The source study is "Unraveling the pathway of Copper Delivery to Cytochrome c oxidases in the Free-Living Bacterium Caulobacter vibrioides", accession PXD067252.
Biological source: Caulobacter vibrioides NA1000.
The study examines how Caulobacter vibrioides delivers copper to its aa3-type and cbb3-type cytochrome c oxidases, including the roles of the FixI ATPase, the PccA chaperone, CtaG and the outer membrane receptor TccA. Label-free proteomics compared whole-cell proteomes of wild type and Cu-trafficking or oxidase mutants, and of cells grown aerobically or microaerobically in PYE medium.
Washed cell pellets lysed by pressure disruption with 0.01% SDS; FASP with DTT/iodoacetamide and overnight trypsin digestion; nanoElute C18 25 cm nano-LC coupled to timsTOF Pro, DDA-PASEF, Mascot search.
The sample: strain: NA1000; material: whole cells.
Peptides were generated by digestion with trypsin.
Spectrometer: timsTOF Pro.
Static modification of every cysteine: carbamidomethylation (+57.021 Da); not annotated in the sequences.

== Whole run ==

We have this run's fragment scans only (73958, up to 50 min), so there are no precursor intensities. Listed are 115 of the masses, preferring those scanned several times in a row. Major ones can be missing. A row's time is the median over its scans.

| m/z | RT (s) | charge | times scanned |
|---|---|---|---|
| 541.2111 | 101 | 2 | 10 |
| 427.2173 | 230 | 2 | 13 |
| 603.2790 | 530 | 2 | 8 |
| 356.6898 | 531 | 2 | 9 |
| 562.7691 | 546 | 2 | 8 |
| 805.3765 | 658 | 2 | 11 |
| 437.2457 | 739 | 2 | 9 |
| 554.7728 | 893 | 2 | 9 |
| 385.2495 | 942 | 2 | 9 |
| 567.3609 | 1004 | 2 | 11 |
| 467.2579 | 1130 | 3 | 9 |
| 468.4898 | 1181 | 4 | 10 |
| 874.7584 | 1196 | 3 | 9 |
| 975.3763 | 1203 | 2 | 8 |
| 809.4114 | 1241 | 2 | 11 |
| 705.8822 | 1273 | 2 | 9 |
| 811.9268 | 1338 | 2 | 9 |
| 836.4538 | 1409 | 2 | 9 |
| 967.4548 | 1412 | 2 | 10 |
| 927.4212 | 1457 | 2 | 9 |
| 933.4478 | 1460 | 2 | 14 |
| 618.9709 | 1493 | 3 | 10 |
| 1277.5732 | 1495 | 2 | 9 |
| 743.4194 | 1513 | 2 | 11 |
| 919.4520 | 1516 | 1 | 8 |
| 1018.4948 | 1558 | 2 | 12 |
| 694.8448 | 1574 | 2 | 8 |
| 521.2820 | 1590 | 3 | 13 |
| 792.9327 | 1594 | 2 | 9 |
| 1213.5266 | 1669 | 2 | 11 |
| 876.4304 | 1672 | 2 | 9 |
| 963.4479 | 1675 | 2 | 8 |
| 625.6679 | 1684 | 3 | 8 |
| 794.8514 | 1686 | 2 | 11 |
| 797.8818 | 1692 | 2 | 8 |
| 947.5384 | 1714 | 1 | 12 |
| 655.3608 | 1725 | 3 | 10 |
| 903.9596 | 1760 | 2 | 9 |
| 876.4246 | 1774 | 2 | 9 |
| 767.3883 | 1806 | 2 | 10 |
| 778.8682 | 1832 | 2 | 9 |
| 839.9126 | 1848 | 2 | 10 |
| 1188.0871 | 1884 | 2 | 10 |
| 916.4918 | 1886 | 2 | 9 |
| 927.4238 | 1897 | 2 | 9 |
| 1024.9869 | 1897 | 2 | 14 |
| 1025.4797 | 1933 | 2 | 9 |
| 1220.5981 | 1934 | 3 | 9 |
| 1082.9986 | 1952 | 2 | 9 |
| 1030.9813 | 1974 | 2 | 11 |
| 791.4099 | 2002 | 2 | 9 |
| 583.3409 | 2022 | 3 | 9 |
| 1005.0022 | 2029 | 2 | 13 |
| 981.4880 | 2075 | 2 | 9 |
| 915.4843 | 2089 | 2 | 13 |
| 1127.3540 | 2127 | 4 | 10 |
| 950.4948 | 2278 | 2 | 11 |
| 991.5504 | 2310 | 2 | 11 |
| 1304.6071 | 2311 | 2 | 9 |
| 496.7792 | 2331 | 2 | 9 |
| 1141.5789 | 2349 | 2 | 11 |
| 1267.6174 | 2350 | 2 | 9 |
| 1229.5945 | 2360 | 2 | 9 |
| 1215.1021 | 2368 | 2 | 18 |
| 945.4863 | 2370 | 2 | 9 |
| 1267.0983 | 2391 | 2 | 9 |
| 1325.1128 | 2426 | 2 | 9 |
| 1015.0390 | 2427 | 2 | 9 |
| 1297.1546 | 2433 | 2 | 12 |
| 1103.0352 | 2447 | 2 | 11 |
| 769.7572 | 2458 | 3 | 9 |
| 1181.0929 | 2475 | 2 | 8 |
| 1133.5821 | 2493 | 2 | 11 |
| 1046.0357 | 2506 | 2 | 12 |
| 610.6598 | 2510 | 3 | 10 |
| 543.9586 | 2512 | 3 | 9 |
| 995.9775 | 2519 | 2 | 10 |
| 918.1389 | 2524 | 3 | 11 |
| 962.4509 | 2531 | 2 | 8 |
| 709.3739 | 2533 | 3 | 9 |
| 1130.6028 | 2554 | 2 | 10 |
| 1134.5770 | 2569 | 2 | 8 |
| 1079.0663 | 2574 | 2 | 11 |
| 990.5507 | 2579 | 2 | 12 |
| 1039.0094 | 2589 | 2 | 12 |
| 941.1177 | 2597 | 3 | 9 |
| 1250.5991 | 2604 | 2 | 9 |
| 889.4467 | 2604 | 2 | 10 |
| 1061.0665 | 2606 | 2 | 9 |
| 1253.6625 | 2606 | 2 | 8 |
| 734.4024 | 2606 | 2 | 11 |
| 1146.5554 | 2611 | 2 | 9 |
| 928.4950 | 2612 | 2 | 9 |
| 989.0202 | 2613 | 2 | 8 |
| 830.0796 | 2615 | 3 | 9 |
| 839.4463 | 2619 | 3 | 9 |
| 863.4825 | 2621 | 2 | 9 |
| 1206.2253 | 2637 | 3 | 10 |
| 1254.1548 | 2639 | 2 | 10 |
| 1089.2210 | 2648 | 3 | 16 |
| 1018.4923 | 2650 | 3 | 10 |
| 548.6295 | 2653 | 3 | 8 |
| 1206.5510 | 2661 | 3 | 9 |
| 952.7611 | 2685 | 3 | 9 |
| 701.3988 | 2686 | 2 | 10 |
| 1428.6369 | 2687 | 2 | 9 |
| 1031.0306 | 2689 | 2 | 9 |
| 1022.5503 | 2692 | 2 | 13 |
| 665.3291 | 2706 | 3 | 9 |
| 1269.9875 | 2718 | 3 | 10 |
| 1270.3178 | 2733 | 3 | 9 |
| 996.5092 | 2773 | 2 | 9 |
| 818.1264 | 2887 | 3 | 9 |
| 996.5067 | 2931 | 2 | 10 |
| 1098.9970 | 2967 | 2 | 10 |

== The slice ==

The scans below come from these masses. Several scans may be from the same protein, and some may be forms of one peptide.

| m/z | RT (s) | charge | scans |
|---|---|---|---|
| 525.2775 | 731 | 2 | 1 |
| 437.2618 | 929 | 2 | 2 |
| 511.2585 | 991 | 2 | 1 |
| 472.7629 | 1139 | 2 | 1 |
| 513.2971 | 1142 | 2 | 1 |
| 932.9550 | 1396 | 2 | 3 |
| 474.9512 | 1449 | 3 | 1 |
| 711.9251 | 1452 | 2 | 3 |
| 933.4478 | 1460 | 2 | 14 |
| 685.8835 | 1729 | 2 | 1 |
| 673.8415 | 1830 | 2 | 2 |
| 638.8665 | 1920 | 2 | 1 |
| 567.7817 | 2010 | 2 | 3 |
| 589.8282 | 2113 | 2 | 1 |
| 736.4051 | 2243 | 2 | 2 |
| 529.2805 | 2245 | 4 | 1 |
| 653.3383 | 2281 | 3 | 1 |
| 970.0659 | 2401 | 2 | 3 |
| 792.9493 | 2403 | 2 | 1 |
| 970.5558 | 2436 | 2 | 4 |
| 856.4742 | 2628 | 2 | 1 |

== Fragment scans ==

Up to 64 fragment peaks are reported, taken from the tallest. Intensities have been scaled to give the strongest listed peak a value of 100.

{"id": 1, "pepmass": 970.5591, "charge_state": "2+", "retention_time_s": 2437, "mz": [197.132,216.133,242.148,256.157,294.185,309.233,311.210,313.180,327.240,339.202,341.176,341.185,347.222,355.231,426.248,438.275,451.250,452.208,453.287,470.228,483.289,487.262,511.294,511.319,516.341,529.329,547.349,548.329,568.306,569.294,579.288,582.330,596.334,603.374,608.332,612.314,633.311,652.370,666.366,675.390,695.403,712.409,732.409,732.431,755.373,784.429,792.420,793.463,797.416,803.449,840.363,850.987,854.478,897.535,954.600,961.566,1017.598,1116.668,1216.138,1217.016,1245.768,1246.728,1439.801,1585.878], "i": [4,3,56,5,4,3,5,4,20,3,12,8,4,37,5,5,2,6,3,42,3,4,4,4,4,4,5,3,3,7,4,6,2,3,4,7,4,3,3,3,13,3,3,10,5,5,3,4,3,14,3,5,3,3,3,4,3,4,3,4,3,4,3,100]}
Possible sequences: {"AVAIPSGVQ[+0.9840]VTLAGQTVTVK": 0.98}
Source protein: Large ribosomal subunit protein uL6 (rplF, B8H4E9)
Peak identities: b3 = 242.148; y3 = 347.222; b4 = 355.231; y5-H2O = 529.329; y5 = 547.349; b7 = 596.334; y6 = 675.390; b8 = 695.403; y7 = 732.431; y16-H2O++ = 784.429; y8 = 803.449; precursor-H2O++ = 961.566; y10 = 1017.598; y11 = 1116.668; y16 = 1585.878

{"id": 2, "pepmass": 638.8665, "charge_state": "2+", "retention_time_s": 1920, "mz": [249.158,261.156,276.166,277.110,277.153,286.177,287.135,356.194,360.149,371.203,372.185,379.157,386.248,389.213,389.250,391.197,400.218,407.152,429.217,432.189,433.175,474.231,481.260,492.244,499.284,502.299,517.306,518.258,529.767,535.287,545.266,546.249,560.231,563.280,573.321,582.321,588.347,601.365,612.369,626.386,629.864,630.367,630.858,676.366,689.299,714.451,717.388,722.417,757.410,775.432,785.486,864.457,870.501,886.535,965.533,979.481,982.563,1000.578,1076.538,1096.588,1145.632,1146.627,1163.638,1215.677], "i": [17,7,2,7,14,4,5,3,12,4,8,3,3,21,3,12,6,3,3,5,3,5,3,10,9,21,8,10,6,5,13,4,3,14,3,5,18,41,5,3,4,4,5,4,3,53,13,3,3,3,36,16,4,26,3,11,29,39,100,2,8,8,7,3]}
Possible sequences: {"LYNTAIVIQGGK": 0.99}
Source protein: Glutamine-dependent NAD(+) synthetase (nadE, A0A0H3CE54)
Peak identities: a2 = 249.158; y3 = 261.156; b2 = 277.153; TAI internal = 286.177; NTA internal = 287.135; IQGG internal = 356.194; y4-H2O = 371.203; y4-NH3 = 372.185; y4 = 389.213; b3 = 391.197; NTAI internal = 400.218; b4-H2O = 474.231; b4 = 492.244; y5 = 502.299; a5 = 535.287; b5-H2O = 545.266; b5-NH3 = 546.249; b5 = 563.280; y11-H2O++ = 573.321; y11++ = 582.321; y6 = 601.365; precursor-H2O++ = 629.864; precursor-H2O++ isotope = 630.367; b6 = 676.366; y7 = 714.451; b7 = 775.432; y8 = 785.486; b8-H2O = 870.501; y9 = 886.535; y10-H2O = 982.563; y10 = 1000.578; y11-H2O = 1145.632; y11-H2O isotope = 1146.627; y11 = 1163.638

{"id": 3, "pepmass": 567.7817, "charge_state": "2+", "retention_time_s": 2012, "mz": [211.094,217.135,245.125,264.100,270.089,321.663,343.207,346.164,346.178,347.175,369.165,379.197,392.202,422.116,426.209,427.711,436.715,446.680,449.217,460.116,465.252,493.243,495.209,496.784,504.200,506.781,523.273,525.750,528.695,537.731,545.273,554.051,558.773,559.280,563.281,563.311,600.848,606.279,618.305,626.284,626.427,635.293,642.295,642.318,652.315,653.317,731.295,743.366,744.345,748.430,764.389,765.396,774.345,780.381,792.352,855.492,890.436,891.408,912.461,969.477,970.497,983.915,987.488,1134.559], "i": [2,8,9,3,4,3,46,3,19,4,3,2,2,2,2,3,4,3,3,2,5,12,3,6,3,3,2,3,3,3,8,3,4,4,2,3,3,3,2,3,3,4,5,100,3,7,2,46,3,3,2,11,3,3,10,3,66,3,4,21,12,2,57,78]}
Possible sequences: {"FPFTPSDPAR": 0.99}
Source protein: Glutamine-dependent NAD(+) synthetase (nadE, A0A0H3CE54)
Peak identities: a2 = 217.135; b2 = 245.125; y6++ = 321.663; y3 = 343.207; b3 = 392.202; y8-H2O++ = 436.715; a4 = 465.252; b4 = 493.243; y5 = 545.273; precursor-H2O++ = 558.773; precursor-H2O++ isotope = 559.280; y6 = 642.318; y7 = 743.366; b7-H2O = 774.345; b7 = 792.352; y8 = 890.436; y9-H2O = 969.477; y9 = 987.488; precursor = 1134.559

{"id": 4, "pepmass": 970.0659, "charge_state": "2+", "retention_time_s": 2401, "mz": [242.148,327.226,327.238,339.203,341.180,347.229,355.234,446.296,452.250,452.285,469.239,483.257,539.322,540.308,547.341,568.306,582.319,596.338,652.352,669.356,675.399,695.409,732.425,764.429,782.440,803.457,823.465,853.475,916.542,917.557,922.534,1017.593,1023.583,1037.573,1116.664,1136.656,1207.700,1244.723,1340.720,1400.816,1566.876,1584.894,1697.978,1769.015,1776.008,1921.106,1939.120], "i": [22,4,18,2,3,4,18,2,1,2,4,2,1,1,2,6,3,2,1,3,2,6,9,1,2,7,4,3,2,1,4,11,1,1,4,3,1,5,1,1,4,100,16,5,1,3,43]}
Against scan 1, the neutral mass is about 0.99 Da lighter. Shared peaks include that scan's b8, y3, y5, y6, y7, y8, y10 and y11. Moved by the same mass: that scan's y16 to 1584.894.
Possible sequences: {"AVAIPSGVQVTLAGQTVTVK": 0.99}
Source protein: Large ribosomal subunit protein uL6 (rplF, B8H4E9)
Peak identities: b3 = 242.148; a4 = 327.238; PSGV internal = 341.180; y3 = 347.229; b4 = 355.234; y4 = 446.296; b5 = 452.285; PSGVQ internal = 469.239; b6 = 539.322; y5 = 547.341; PSGVQV internal = 568.306; b7 = 596.338; y6 = 675.399; b8 = 695.409; y7 = 732.425; y8 = 803.457; b9 = 823.465; y9 = 916.542; b10 = 922.534; y10 = 1017.593; b11 = 1023.583; y11 = 1116.664; b12 = 1136.656; b13 = 1207.700; y12 = 1244.723; y14 = 1400.816; y16-H2O = 1566.876; y16 = 1584.894; y17 = 1697.978; y18 = 1769.015; b19-NH3 = 1776.008; precursor = 1939.120

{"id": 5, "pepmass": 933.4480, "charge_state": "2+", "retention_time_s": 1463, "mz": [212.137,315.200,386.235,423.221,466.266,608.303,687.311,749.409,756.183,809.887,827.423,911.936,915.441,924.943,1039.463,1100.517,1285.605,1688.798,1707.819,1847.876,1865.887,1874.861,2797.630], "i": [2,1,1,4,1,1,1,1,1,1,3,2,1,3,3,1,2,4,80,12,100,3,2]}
Possible sequences: {"GTPPLN[+0.9840]GQSADGPTADAPAK": 0.90}
Source protein: Uncharacterized protein (CCNA_00765, A0A0H3C5I4)
Peak identities: y3 = 315.200; y4 = 386.235; PPLN[+0.9840] internal = 423.221; b5 = 466.266; PPLN[+0.9840]GQ internal = 608.303; y9 = 827.423; precursor-NH3++ = 924.943; b11 = 1039.463; y12 = 1100.517; y14 = 1285.605; y18 = 1707.819; precursor = 1865.887

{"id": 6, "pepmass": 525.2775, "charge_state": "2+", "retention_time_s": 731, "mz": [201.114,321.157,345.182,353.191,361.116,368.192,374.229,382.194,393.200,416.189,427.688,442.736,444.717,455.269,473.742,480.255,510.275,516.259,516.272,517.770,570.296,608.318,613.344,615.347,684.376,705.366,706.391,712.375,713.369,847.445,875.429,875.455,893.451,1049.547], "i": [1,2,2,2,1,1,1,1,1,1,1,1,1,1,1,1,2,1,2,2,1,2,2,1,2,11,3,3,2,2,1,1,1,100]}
Possible sequences: {"STRPQAAYR": 0.99}
Source protein: 3-deoxy-D-manno-octulosonic acid transferase (CCNA_00304, A0A0H3C6H2)
Peak identities: y2-NH3 = 321.157; b3 = 345.182; y6++ = 353.191; y4 = 480.255; precursor-H2O++ = 516.272; b5 = 570.296; y5 = 608.318; a7 = 684.376; y6 = 705.366; b7 = 712.375; a8 = 847.445; b8 = 875.429; precursor = 1049.547

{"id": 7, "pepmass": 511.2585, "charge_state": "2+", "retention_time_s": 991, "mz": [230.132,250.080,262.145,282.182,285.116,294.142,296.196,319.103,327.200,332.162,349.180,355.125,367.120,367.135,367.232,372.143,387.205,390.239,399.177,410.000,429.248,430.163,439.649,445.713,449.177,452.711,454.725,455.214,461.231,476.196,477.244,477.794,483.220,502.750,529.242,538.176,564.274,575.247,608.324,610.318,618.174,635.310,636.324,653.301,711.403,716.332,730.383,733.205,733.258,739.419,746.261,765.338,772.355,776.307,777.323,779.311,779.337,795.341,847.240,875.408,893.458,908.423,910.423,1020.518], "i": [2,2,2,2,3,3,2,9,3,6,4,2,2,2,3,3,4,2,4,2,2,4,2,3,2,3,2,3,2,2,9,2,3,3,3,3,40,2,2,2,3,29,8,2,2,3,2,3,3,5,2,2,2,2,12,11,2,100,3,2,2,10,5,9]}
Possible sequences: {"LLCASQSSR": 0.99}
Source protein: Glutamine-dependent NAD(+) synthetase (nadE, A0A0H3CE54)
Peak identities: y3-NH3 = 332.162; y3 = 349.180; b3 = 387.205; y8-H2O++ = 445.713; y4 = 477.244; precursor-NH3++ = 502.750; y5 = 564.274; y6 = 635.310; y7-H2O = 777.323; y7 = 795.341; y8 = 908.423

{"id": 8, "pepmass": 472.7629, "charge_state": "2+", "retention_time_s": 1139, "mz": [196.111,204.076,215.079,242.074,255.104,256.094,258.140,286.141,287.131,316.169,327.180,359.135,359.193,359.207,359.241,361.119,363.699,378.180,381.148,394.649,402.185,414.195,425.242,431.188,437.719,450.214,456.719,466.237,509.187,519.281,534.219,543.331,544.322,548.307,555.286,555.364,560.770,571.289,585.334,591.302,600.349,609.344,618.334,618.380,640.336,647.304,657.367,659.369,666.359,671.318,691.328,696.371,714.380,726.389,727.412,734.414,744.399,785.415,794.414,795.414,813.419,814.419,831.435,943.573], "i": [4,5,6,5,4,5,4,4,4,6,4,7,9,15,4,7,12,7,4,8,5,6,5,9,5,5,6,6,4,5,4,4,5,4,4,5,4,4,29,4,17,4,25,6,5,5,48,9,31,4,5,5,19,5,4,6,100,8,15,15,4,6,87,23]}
Possible sequences: {"ISSGGALSPR": 0.99}
Source protein: Glutamine-dependent NAD(+) synthetase (nadE, A0A0H3CE54)
Peak identities: y3 = 359.207; y8-H2O++ = 363.699; y5 = 543.331; y6 = 600.349; y7-NH3 = 640.336; y7 = 657.367; y8-H2O = 726.389; y8 = 744.399; y9-H2O = 813.419; y9-NH3 = 814.419; y9 = 831.435
Looks chimeric with: CAEPELAR (2+, m/z 473.23): y3 = 359.241; b3 = 361.119; y5 = 585.334; y6 = 714.380; y7 = 785.415

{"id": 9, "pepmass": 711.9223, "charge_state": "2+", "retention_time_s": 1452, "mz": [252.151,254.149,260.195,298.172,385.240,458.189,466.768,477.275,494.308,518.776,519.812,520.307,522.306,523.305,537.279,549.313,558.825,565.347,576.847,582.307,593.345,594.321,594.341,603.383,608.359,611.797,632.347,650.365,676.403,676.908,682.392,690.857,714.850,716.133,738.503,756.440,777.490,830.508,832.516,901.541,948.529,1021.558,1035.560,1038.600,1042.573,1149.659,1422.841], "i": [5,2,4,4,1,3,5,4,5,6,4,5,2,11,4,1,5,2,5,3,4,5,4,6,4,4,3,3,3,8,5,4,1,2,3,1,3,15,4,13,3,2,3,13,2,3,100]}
Possible sequences: {"ATVLHAGGITNLKK": 0.99}
Source protein: D-mannonate dehydratase CC0532 (CC_0532, Q9AAR4)
Peak identities: b3-H2O = 254.149; b4 = 385.240; a5 = 494.308; y10++ = 519.812; b5 = 522.306; a6 = 565.347; b6 = 593.345; y5 = 603.383; b7-H2O = 632.347; b7 = 650.365; y13++ = 676.403; y8 = 830.508; y9 = 901.541; b11 = 1035.560; y10 = 1038.600; precursor = 1422.841

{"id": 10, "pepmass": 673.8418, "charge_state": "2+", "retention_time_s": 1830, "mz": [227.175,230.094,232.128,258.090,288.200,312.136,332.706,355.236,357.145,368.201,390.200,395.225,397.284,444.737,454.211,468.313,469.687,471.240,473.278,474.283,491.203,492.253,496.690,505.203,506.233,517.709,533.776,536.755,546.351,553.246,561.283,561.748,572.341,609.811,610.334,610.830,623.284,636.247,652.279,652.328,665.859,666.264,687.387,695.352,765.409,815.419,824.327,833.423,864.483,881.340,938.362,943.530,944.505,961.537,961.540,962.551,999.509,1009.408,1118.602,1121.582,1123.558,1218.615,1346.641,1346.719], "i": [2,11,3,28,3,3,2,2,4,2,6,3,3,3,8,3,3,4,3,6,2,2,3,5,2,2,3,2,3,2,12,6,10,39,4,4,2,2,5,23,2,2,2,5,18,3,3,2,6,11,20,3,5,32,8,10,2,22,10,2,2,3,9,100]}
Possible sequences: {"GAPCPVIYVNEK": 0.99}
Source protein: Holdfast glycosyl transferase family 2 protein HfsL (hfsL, A0A0H3C8V6)
Peak identities: y3 = 390.200; PCPV internal = 454.211; PVIY internal = 473.278; y9++ = 561.283; PVIYV internal = 572.341; y10++ = 609.811; y5 = 652.328; b7 = 695.352; y6 = 765.409; y7 = 864.483; y8-H2O = 943.530; y8-NH3 = 944.505; y8 = 961.537; y9 = 1121.582; y10 = 1218.615

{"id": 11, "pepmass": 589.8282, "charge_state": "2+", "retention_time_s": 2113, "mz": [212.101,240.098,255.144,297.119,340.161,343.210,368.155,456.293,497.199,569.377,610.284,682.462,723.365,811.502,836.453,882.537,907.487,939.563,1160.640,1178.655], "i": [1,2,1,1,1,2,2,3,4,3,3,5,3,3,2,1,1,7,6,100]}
Possible sequences: {"QE[-18.0106]GAELLLAPR": 0.90}
Source protein: Large ribosomal subunit protein uL6 (rplF, B8H4E9)
Peak identities: a2 = 212.101; b2 = 240.098; y2-NH3 = 255.144; b3 = 297.119; a4 = 340.161; y3 = 343.210; b4 = 368.155; y4 = 456.293; b5 = 497.199; y5 = 569.377; b6 = 610.284; y6 = 682.462; b7 = 723.365; y7 = 811.502; b8 = 836.453; y8 = 882.537; b9 = 907.487; y9 = 939.563; precursor = 1178.655

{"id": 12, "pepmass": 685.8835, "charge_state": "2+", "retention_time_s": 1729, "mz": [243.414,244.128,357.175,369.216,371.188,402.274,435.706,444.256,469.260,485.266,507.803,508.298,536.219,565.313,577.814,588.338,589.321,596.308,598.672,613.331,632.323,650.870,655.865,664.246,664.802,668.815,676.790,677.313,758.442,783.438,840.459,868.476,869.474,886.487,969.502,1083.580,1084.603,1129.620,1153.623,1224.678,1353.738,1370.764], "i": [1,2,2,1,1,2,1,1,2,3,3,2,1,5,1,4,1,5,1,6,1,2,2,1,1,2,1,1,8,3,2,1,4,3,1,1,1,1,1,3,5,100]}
Possible sequences: {"AGIDKQAVGEIAAK": 0.99}
Source protein: Large ribosomal subunit protein uL6 (rplF, B8H4E9)
Peak identities: b4 = 357.175; y4 = 402.274; b5 = 485.266; y10++ = 507.803; y11++ = 565.313; y6 = 588.338; b6-NH3 = 596.308; b6 = 613.331; y8 = 758.442; b8 = 783.438; b9 = 840.459; y9-H2O = 868.476; y9-NH3 = 869.474; y9 = 886.487; b10 = 969.502; y11 = 1129.620; b12 = 1153.623; b13 = 1224.678; precursor = 1370.764

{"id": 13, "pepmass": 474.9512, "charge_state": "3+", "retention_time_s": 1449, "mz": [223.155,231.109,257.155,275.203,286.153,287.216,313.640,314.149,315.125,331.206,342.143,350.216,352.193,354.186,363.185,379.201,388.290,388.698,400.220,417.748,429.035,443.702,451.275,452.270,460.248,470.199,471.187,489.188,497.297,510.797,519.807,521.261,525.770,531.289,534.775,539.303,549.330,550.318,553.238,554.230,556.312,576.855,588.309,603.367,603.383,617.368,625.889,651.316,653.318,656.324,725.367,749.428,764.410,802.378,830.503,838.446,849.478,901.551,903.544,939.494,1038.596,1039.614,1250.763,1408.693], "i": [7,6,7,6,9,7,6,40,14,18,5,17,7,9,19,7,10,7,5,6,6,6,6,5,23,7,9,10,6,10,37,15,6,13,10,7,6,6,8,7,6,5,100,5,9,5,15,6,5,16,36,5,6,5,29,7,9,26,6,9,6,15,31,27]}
The same neutral mass as scan 9, at another charge and at about the same time. The peaks in common include scan 9's y5, y8, y9, y10 and y10++.
Possible sequences: {"ATVLHAGGITNLKK": 0.99}
Source protein: D-mannonate dehydratase CC0532 (CC_0532, Q9AAR4)
Peak identities: y2 = 275.203; VLH internal = 350.216; y3 = 388.290; y9++ = 451.275; y10-H2O++ = 510.797; y10++ = 519.807; y5 = 603.383; y12-NH3++ = 617.368; y12++ = 625.889; y8 = 830.503; y9 = 901.551; y10 = 1038.596; y12 = 1250.763

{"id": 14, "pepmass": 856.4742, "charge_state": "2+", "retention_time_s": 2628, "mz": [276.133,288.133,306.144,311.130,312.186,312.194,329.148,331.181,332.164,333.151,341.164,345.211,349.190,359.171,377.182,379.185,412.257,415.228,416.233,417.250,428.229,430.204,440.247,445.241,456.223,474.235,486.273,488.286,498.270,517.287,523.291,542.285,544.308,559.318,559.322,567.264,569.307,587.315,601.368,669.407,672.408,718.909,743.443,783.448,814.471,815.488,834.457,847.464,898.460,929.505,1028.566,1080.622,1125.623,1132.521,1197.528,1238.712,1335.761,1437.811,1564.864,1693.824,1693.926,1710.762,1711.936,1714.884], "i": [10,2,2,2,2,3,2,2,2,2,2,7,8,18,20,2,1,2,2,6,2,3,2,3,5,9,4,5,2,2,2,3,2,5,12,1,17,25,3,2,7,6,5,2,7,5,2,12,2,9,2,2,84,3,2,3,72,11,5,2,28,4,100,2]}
Possible sequences: {"FGATPLPVDAAALAIER": 0.99}
Source protein: 3-deoxy-D-manno-octulosonic acid transferase (CCNA_00304, A0A0H3C6H2)
Peak identities: b3 = 276.133; TPL internal = 312.194; DAAA internal = 329.148; a4 = 349.190; b4-H2O = 359.171; b4 = 377.182; y3 = 417.250; b5-H2O = 456.223; b5 = 474.235; y4 = 488.286; a6 = 559.322; b6-H2O = 569.307; b6 = 587.315; y5 = 601.368; y6 = 672.408; y14++ = 718.909; y7 = 743.443; b8 = 783.448; y8 = 814.471; precursor-H2O++ = 847.464; b9 = 898.460; y9 = 929.505; y10 = 1028.566; y11 = 1125.623; y12 = 1238.712; y13 = 1335.761; y16 = 1564.864; precursor = 1711.936

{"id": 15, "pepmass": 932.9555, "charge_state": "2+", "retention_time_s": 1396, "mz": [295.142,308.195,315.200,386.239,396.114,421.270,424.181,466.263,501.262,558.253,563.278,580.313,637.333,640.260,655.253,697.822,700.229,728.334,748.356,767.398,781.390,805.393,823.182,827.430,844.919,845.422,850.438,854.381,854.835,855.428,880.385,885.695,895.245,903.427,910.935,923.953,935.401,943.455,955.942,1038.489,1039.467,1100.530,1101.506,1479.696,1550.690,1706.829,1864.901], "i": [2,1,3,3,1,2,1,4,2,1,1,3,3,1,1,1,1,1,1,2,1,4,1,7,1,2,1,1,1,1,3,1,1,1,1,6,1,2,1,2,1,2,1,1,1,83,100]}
Against scan 5, the neutral mass is about 0.98 Da lighter. Recurring here: scan 5's b5, y3, y4, y9 and y12. Moved by the same mass: scan 5's b11 to 1038.489, y18 to 1706.829.
Possible sequences: {"GTPPLNGQSADGPTADAPAK": 0.99}
Source protein: Uncharacterized protein (CCNA_00765, A0A0H3C5I4)
Peak identities: PPL internal = 308.195; y3 = 315.200; y4 = 386.239; b5 = 466.263; y5 = 501.262; b6-NH3 = 563.278; b6 = 580.313; b7 = 637.333; b8-NH3 = 748.356; y17++ = 805.393; y9 = 827.430; y18-H2O++ = 844.919; y18-NH3++ = 845.422; precursor-H2O++ = 923.953; b11 = 1038.489; y12 = 1100.530; b16 = 1479.696; b17 = 1550.690; y18 = 1706.829; precursor = 1864.901

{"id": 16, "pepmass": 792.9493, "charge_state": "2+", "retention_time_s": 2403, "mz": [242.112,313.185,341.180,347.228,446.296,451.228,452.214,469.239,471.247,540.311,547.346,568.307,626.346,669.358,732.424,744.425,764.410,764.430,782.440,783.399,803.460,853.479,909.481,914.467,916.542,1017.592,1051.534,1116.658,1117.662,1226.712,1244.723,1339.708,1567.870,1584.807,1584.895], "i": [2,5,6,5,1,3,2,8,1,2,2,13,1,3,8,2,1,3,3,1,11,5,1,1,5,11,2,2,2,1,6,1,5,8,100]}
Against scan 4, the neutral mass is about 354.23 Da lighter. The peaks in common include that scan's y4, y5, y7, y8, y9, y10, y11 and y12. Moved by the same mass: scan 4's b7 to 242.112 (b3 here), b8 to 341.180 (b4 here), b9 to 469.239 (b5 here), b10 to 568.307 (b6 here), b11 to 669.358 (b7 here).
Possible sequences: {"PSGVQVTLAGQTVTVK": 0.99}
Source protein: Large ribosomal subunit protein uL6 (rplF, B8H4E9)
Peak identities: b3 = 242.112; a4 = 313.185; b4 = 341.180; y3 = 347.228; y4 = 446.296; b5-H2O = 451.228; b5-NH3 = 452.214; b5 = 469.239; a6 = 540.311; y5 = 547.346; b6 = 568.307; b7 = 669.358; y7 = 732.424; y15++ = 744.425; b8-H2O = 764.430; b8 = 782.440; y8 = 803.460; b9 = 853.479; y9 = 916.542; y10 = 1017.592; y11 = 1116.658; y11 isotope = 1117.662; y12-H2O = 1226.712; y12 = 1244.723; b14 = 1339.708; precursor = 1584.895

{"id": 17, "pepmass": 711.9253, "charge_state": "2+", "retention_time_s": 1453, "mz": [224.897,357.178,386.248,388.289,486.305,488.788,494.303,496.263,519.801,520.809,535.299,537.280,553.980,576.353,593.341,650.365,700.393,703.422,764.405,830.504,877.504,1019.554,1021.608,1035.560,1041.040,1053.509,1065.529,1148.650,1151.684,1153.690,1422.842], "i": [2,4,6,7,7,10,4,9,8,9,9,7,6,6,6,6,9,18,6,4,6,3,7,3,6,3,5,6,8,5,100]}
Same neutral mass as scan 13, in a different charge state and at about the same time. Recurring here: scan 13's y3, y8 and y10++.
Possible sequences: {"ATVLHAGGITNLKK": 0.90}
Source protein: D-mannonate dehydratase CC0532 (CC_0532, Q9AAR4)
Peak identities: y3 = 388.289; y10++ = 519.801; y11++ = 576.353; b6 = 593.341; b7 = 650.365; precursor-NH3++ = 703.422; y8 = 830.504; b11 = 1035.560; b12 = 1148.650; y11 = 1151.684; precursor = 1422.842

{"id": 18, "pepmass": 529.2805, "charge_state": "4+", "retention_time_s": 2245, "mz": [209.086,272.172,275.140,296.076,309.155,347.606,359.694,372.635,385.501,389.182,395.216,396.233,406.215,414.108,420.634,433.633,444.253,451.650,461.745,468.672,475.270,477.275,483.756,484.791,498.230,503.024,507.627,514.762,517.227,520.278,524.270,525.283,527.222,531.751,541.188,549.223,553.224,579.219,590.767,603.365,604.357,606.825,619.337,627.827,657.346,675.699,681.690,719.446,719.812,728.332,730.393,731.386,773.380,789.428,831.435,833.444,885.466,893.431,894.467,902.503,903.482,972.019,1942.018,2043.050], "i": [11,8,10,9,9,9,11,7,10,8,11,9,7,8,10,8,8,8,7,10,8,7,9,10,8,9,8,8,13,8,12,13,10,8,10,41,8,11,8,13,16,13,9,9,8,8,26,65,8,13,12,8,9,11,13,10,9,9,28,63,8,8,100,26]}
Possible sequences: {"ATSERPFLYFLADKDGKR": 0.99}
Source protein: histidine kinase (CCNA_02842, A0A0H3CAU7)
Peak identities: y6++ = 359.694; y7++ = 395.216; y4 = 475.270; b9-H2O++ = 524.270; y9++ = 525.283; y5 = 603.365; y10++ = 606.825; y17+++ = 681.690; y7 = 789.428; y8-NH3 = 885.466; y8 = 902.503; y16 = 1942.018; y17 = 2043.050

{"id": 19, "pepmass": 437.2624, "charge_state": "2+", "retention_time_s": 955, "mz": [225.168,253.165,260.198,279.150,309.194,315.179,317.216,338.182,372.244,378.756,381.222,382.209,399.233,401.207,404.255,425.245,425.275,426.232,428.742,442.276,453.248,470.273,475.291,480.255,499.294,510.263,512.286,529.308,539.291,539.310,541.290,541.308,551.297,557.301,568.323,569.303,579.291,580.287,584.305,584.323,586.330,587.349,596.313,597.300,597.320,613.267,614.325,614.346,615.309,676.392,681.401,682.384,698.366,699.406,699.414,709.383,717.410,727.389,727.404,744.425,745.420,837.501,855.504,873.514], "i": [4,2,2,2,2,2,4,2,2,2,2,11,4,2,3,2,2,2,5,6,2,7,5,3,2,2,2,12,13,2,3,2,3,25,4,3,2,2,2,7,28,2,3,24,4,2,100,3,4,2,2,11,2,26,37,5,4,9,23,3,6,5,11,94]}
Possible sequences: {"RLEASGLK": 0.99}
Source protein: Glutamine-dependent NAD(+) synthetase (nadE, A0A0H3CE54)
Peak identities: b2-NH3 = 253.165; y2 = 260.198; y3 = 317.216; b3-H2O = 381.222; b3-NH3 = 382.209; b3 = 399.233; y4 = 404.255; precursor-NH3++ = 428.742; a4 = 442.276; b4-NH3 = 453.248; b4 = 470.273; y5 = 475.291; a5 = 529.308; b5-H2O = 539.291; b5 = 557.301; y6-H2O = 586.330; b6-H2O = 596.313; b6-NH3 = 597.300; b6 = 614.325; y7-H2O = 699.406; a7 = 699.414; y7 = 717.410; b7 = 727.404; precursor = 873.514

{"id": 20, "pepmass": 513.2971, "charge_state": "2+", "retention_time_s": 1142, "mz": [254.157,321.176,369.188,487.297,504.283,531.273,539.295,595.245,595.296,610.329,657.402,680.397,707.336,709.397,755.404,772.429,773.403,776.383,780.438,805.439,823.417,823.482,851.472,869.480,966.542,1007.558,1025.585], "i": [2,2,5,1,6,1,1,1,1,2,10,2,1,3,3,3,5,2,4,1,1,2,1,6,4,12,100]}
Possible sequences: {"RPDGLAVAAR": 0.99}
Source protein: Holdfast glycosyl transferase family 2 protein HfsL (hfsL, A0A0H3C8V6)
Peak identities: b2 = 254.157; b3 = 369.188; y5 = 487.297; b5 = 539.295; b6 = 610.329; y7 = 657.402; b7 = 709.397; y8-NH3 = 755.404; y8 = 772.429; b8 = 780.438; a9 = 823.482; b9 = 851.472; y9 = 869.480; precursor = 1025.585

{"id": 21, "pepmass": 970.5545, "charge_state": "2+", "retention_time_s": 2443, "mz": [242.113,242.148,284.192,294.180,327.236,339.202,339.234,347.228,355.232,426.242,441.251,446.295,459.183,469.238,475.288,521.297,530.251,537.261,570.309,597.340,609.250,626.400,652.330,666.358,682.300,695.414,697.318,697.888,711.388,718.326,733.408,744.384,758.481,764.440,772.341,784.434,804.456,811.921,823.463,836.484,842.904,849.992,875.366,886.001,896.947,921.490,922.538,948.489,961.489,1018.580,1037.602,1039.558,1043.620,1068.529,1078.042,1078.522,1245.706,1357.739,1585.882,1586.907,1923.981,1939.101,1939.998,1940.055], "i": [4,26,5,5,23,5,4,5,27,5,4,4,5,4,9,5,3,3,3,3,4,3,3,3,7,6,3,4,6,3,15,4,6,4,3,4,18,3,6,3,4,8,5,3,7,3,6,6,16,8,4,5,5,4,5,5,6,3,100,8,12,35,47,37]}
The same precursor as scan 1 and at about the same time. A modification may sit on another residue here, which would move the fragments between the two sites. Recurring here: that scan's b3, b4, b8, y3 and y16.
Possible sequences: {"AVAIPSGVQVTLAGQ[+0.9840]TVTVK": 0.80}
Source protein: Large ribosomal subunit protein uL6 (rplF, B8H4E9), if the peptide is right
Peak identities: PSG internal = 242.113; b3 = 242.148; a4 = 327.236; y3 = 347.228; b4 = 355.232; y4 = 446.295; PSGVQ internal = 469.238; b8 = 695.414; y7 = 733.408; y16-H2O++ = 784.434; y8 = 804.456; b9 = 823.463; y17++ = 849.992; b10 = 922.538; y10 = 1018.580; y12 = 1245.706; y16 = 1585.882

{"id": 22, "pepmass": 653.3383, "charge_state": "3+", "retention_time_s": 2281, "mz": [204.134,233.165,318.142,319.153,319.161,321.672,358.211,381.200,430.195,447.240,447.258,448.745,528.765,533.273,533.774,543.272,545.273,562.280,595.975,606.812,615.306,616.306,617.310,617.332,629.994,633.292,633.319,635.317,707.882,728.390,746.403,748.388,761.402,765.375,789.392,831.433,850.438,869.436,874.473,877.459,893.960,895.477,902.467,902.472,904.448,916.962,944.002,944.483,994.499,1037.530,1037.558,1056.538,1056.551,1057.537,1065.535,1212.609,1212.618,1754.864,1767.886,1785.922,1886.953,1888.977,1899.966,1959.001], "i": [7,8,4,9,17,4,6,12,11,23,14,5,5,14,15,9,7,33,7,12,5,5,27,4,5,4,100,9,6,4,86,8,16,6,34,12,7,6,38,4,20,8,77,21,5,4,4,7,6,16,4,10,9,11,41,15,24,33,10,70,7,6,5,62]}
Compared with scan 18, this peptide measures about 156.10 Da lighter. Moved by the same mass, divided by the ion's charge: scan 18's y4 to 319.161 (y3 here), y5 to 447.258 (y4 here), y7 to 633.319 (y6 here), y8 to 746.403 (y7 here), y9++ to 447.240 (y8++ here).
Possible sequences: {"ATSERPFLYFLADKDGK": 0.99}
Source protein: histidine kinase (CCNA_02842, A0A0H3CAU7)
Peak identities: y2 = 204.134; y3 = 319.161; PFL internal = 358.211; ADKD internal = 430.195; y8++ = 447.240; y4 = 447.258; y9++ = 528.765; b9++ = 533.273; b9++ isotope = 533.774; b5 = 545.273; y5 = 562.280; y15+++ = 595.975; b10++ = 606.812; y6-H2O = 615.306; y6 = 633.319; y7-H2O = 728.390; y7 = 746.403; b7 = 789.392; b15-NH3++ = 869.436; a8 = 874.473; b8 = 902.472; y16++ = 944.002; y9 = 1056.538; y9 isotope = 1057.537; b9 = 1065.535; b10 = 1212.609; b15 = 1754.864; y15-H2O = 1767.886; y15 = 1785.922; y16 = 1886.953

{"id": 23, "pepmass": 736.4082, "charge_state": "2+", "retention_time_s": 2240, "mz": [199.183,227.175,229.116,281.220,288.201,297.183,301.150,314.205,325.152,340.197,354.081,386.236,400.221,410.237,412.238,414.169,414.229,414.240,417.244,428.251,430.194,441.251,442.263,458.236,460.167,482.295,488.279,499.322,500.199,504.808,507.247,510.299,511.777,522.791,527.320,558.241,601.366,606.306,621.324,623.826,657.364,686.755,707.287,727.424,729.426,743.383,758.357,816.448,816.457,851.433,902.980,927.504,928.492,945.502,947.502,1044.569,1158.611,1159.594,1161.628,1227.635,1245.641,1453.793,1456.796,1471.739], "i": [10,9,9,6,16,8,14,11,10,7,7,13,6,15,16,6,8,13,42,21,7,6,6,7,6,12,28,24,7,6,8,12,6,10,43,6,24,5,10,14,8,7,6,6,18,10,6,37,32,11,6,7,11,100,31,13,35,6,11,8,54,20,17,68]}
Possible sequences: {"LISNVESQLAEIR": 0.99}
Peak identities: a2 = 199.183; b2 = 227.175; VE internal = 229.116; y2 = 288.201; SNV internal = 301.150; b3 = 314.205; y3-NH3 = 400.221; b4-H2O = 410.237; y3 = 417.244; b4 = 428.251; SNVE internal = 430.194; y4 = 488.279; a5 = 499.322; b5-NH3 = 510.299; y9++ = 522.791; b5 = 527.320; y5 = 601.366; y6 = 729.426; b7 = 743.383; y7 = 816.457; y8-H2O = 927.504; y8 = 945.502; y9 = 1044.569; y10 = 1158.611; y11-H2O = 1227.635; y11 = 1245.641

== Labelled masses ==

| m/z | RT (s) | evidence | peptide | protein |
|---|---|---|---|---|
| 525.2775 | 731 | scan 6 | STRPQAAYR | 3-deoxy-D-manno-octulosonic acid transferase (A0A0H3C6H2) |
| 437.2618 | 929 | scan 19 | RLEASGLK | nadE |
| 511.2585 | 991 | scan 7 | LLCASQSSR | nadE |
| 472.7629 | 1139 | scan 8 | ISSGGALSPR | nadE |
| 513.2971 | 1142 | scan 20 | RPDGLAVAAR | hfsL |
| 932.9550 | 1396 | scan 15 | GTPPLNGQSADGPTADAPAK | Uncharacterized protein (A0A0H3C5I4) |
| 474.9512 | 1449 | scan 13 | ATVLHAGGITNLKK | CC_0532 |
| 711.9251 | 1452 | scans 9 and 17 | ATVLHAGGITNLKK | CC_0532 |
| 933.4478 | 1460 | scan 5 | GTPPLN[+0.9840]GQSADGPTADAPAK | Uncharacterized protein (A0A0H3C5I4) |
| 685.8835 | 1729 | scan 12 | AGIDKQAVGEIAAK | rplF |
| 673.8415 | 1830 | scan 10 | GAPCPVIYVNEK | hfsL |
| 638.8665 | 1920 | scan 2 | LYNTAIVIQGGK | nadE |
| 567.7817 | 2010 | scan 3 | FPFTPSDPAR | nadE |
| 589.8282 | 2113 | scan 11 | QE[-18.0106]GAELLLAPR | rplF |
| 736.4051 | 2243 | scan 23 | LISNVESQLAEIR | - |
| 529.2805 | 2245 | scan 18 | ATSERPFLYFLADKDGKR | histidine kinase (A0A0H3CAU7) |
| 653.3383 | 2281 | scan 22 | ATSERPFLYFLADKDGK | histidine kinase (A0A0H3CAU7) |
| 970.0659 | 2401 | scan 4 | AVAIPSGVQVTLAGQTVTVK | rplF |
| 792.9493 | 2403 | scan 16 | PSGVQVTLAGQTVTVK | rplF |
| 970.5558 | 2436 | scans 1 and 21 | AVAIPSGVQ[+0.9840]VTLAGQTVTVK | rplF |
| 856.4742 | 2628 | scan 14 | FGATPLPVDAAALAIER | 3-deoxy-D-manno-octulosonic acid transferase (A0A0H3C6H2) |

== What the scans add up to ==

- Scans 1, 4, 11, 12 and 16: 4 peptides of Large ribosomal subunit protein uL6 (rplF, B8H4E9). These scans cover residues 8-27, 45-55 and 134-147 of its 177 residues. Scan 21 may belong here too.
- Scans 2, 3, 7, 8 and 19: 5 peptides of Glutamine-dependent NAD(+) synthetase (nadE, A0A0H3CE54). These scans cover residues 106-117, 219-227, 329-338, 357-364 and 645-654 of its 678 residues.
- Scans 6 and 14: 2 peptides of 3-deoxy-D-manno-octulosonic acid transferase (CCNA_00304, A0A0H3C6H2). These scans cover residues 178-186 and 220-236 of its 425 residues.
- Scans 10 and 20: 2 peptides of Holdfast glycosyl transferase family 2 protein HfsL (hfsL, A0A0H3C8V6). These scans cover residues 13-22 and 58-69 of its 306 residues.
- Scans 18 and 22: 2 peptides of histidine kinase (CCNA_02842, A0A0H3CAU7). These scans cover residues 76-93 of its 468 residues.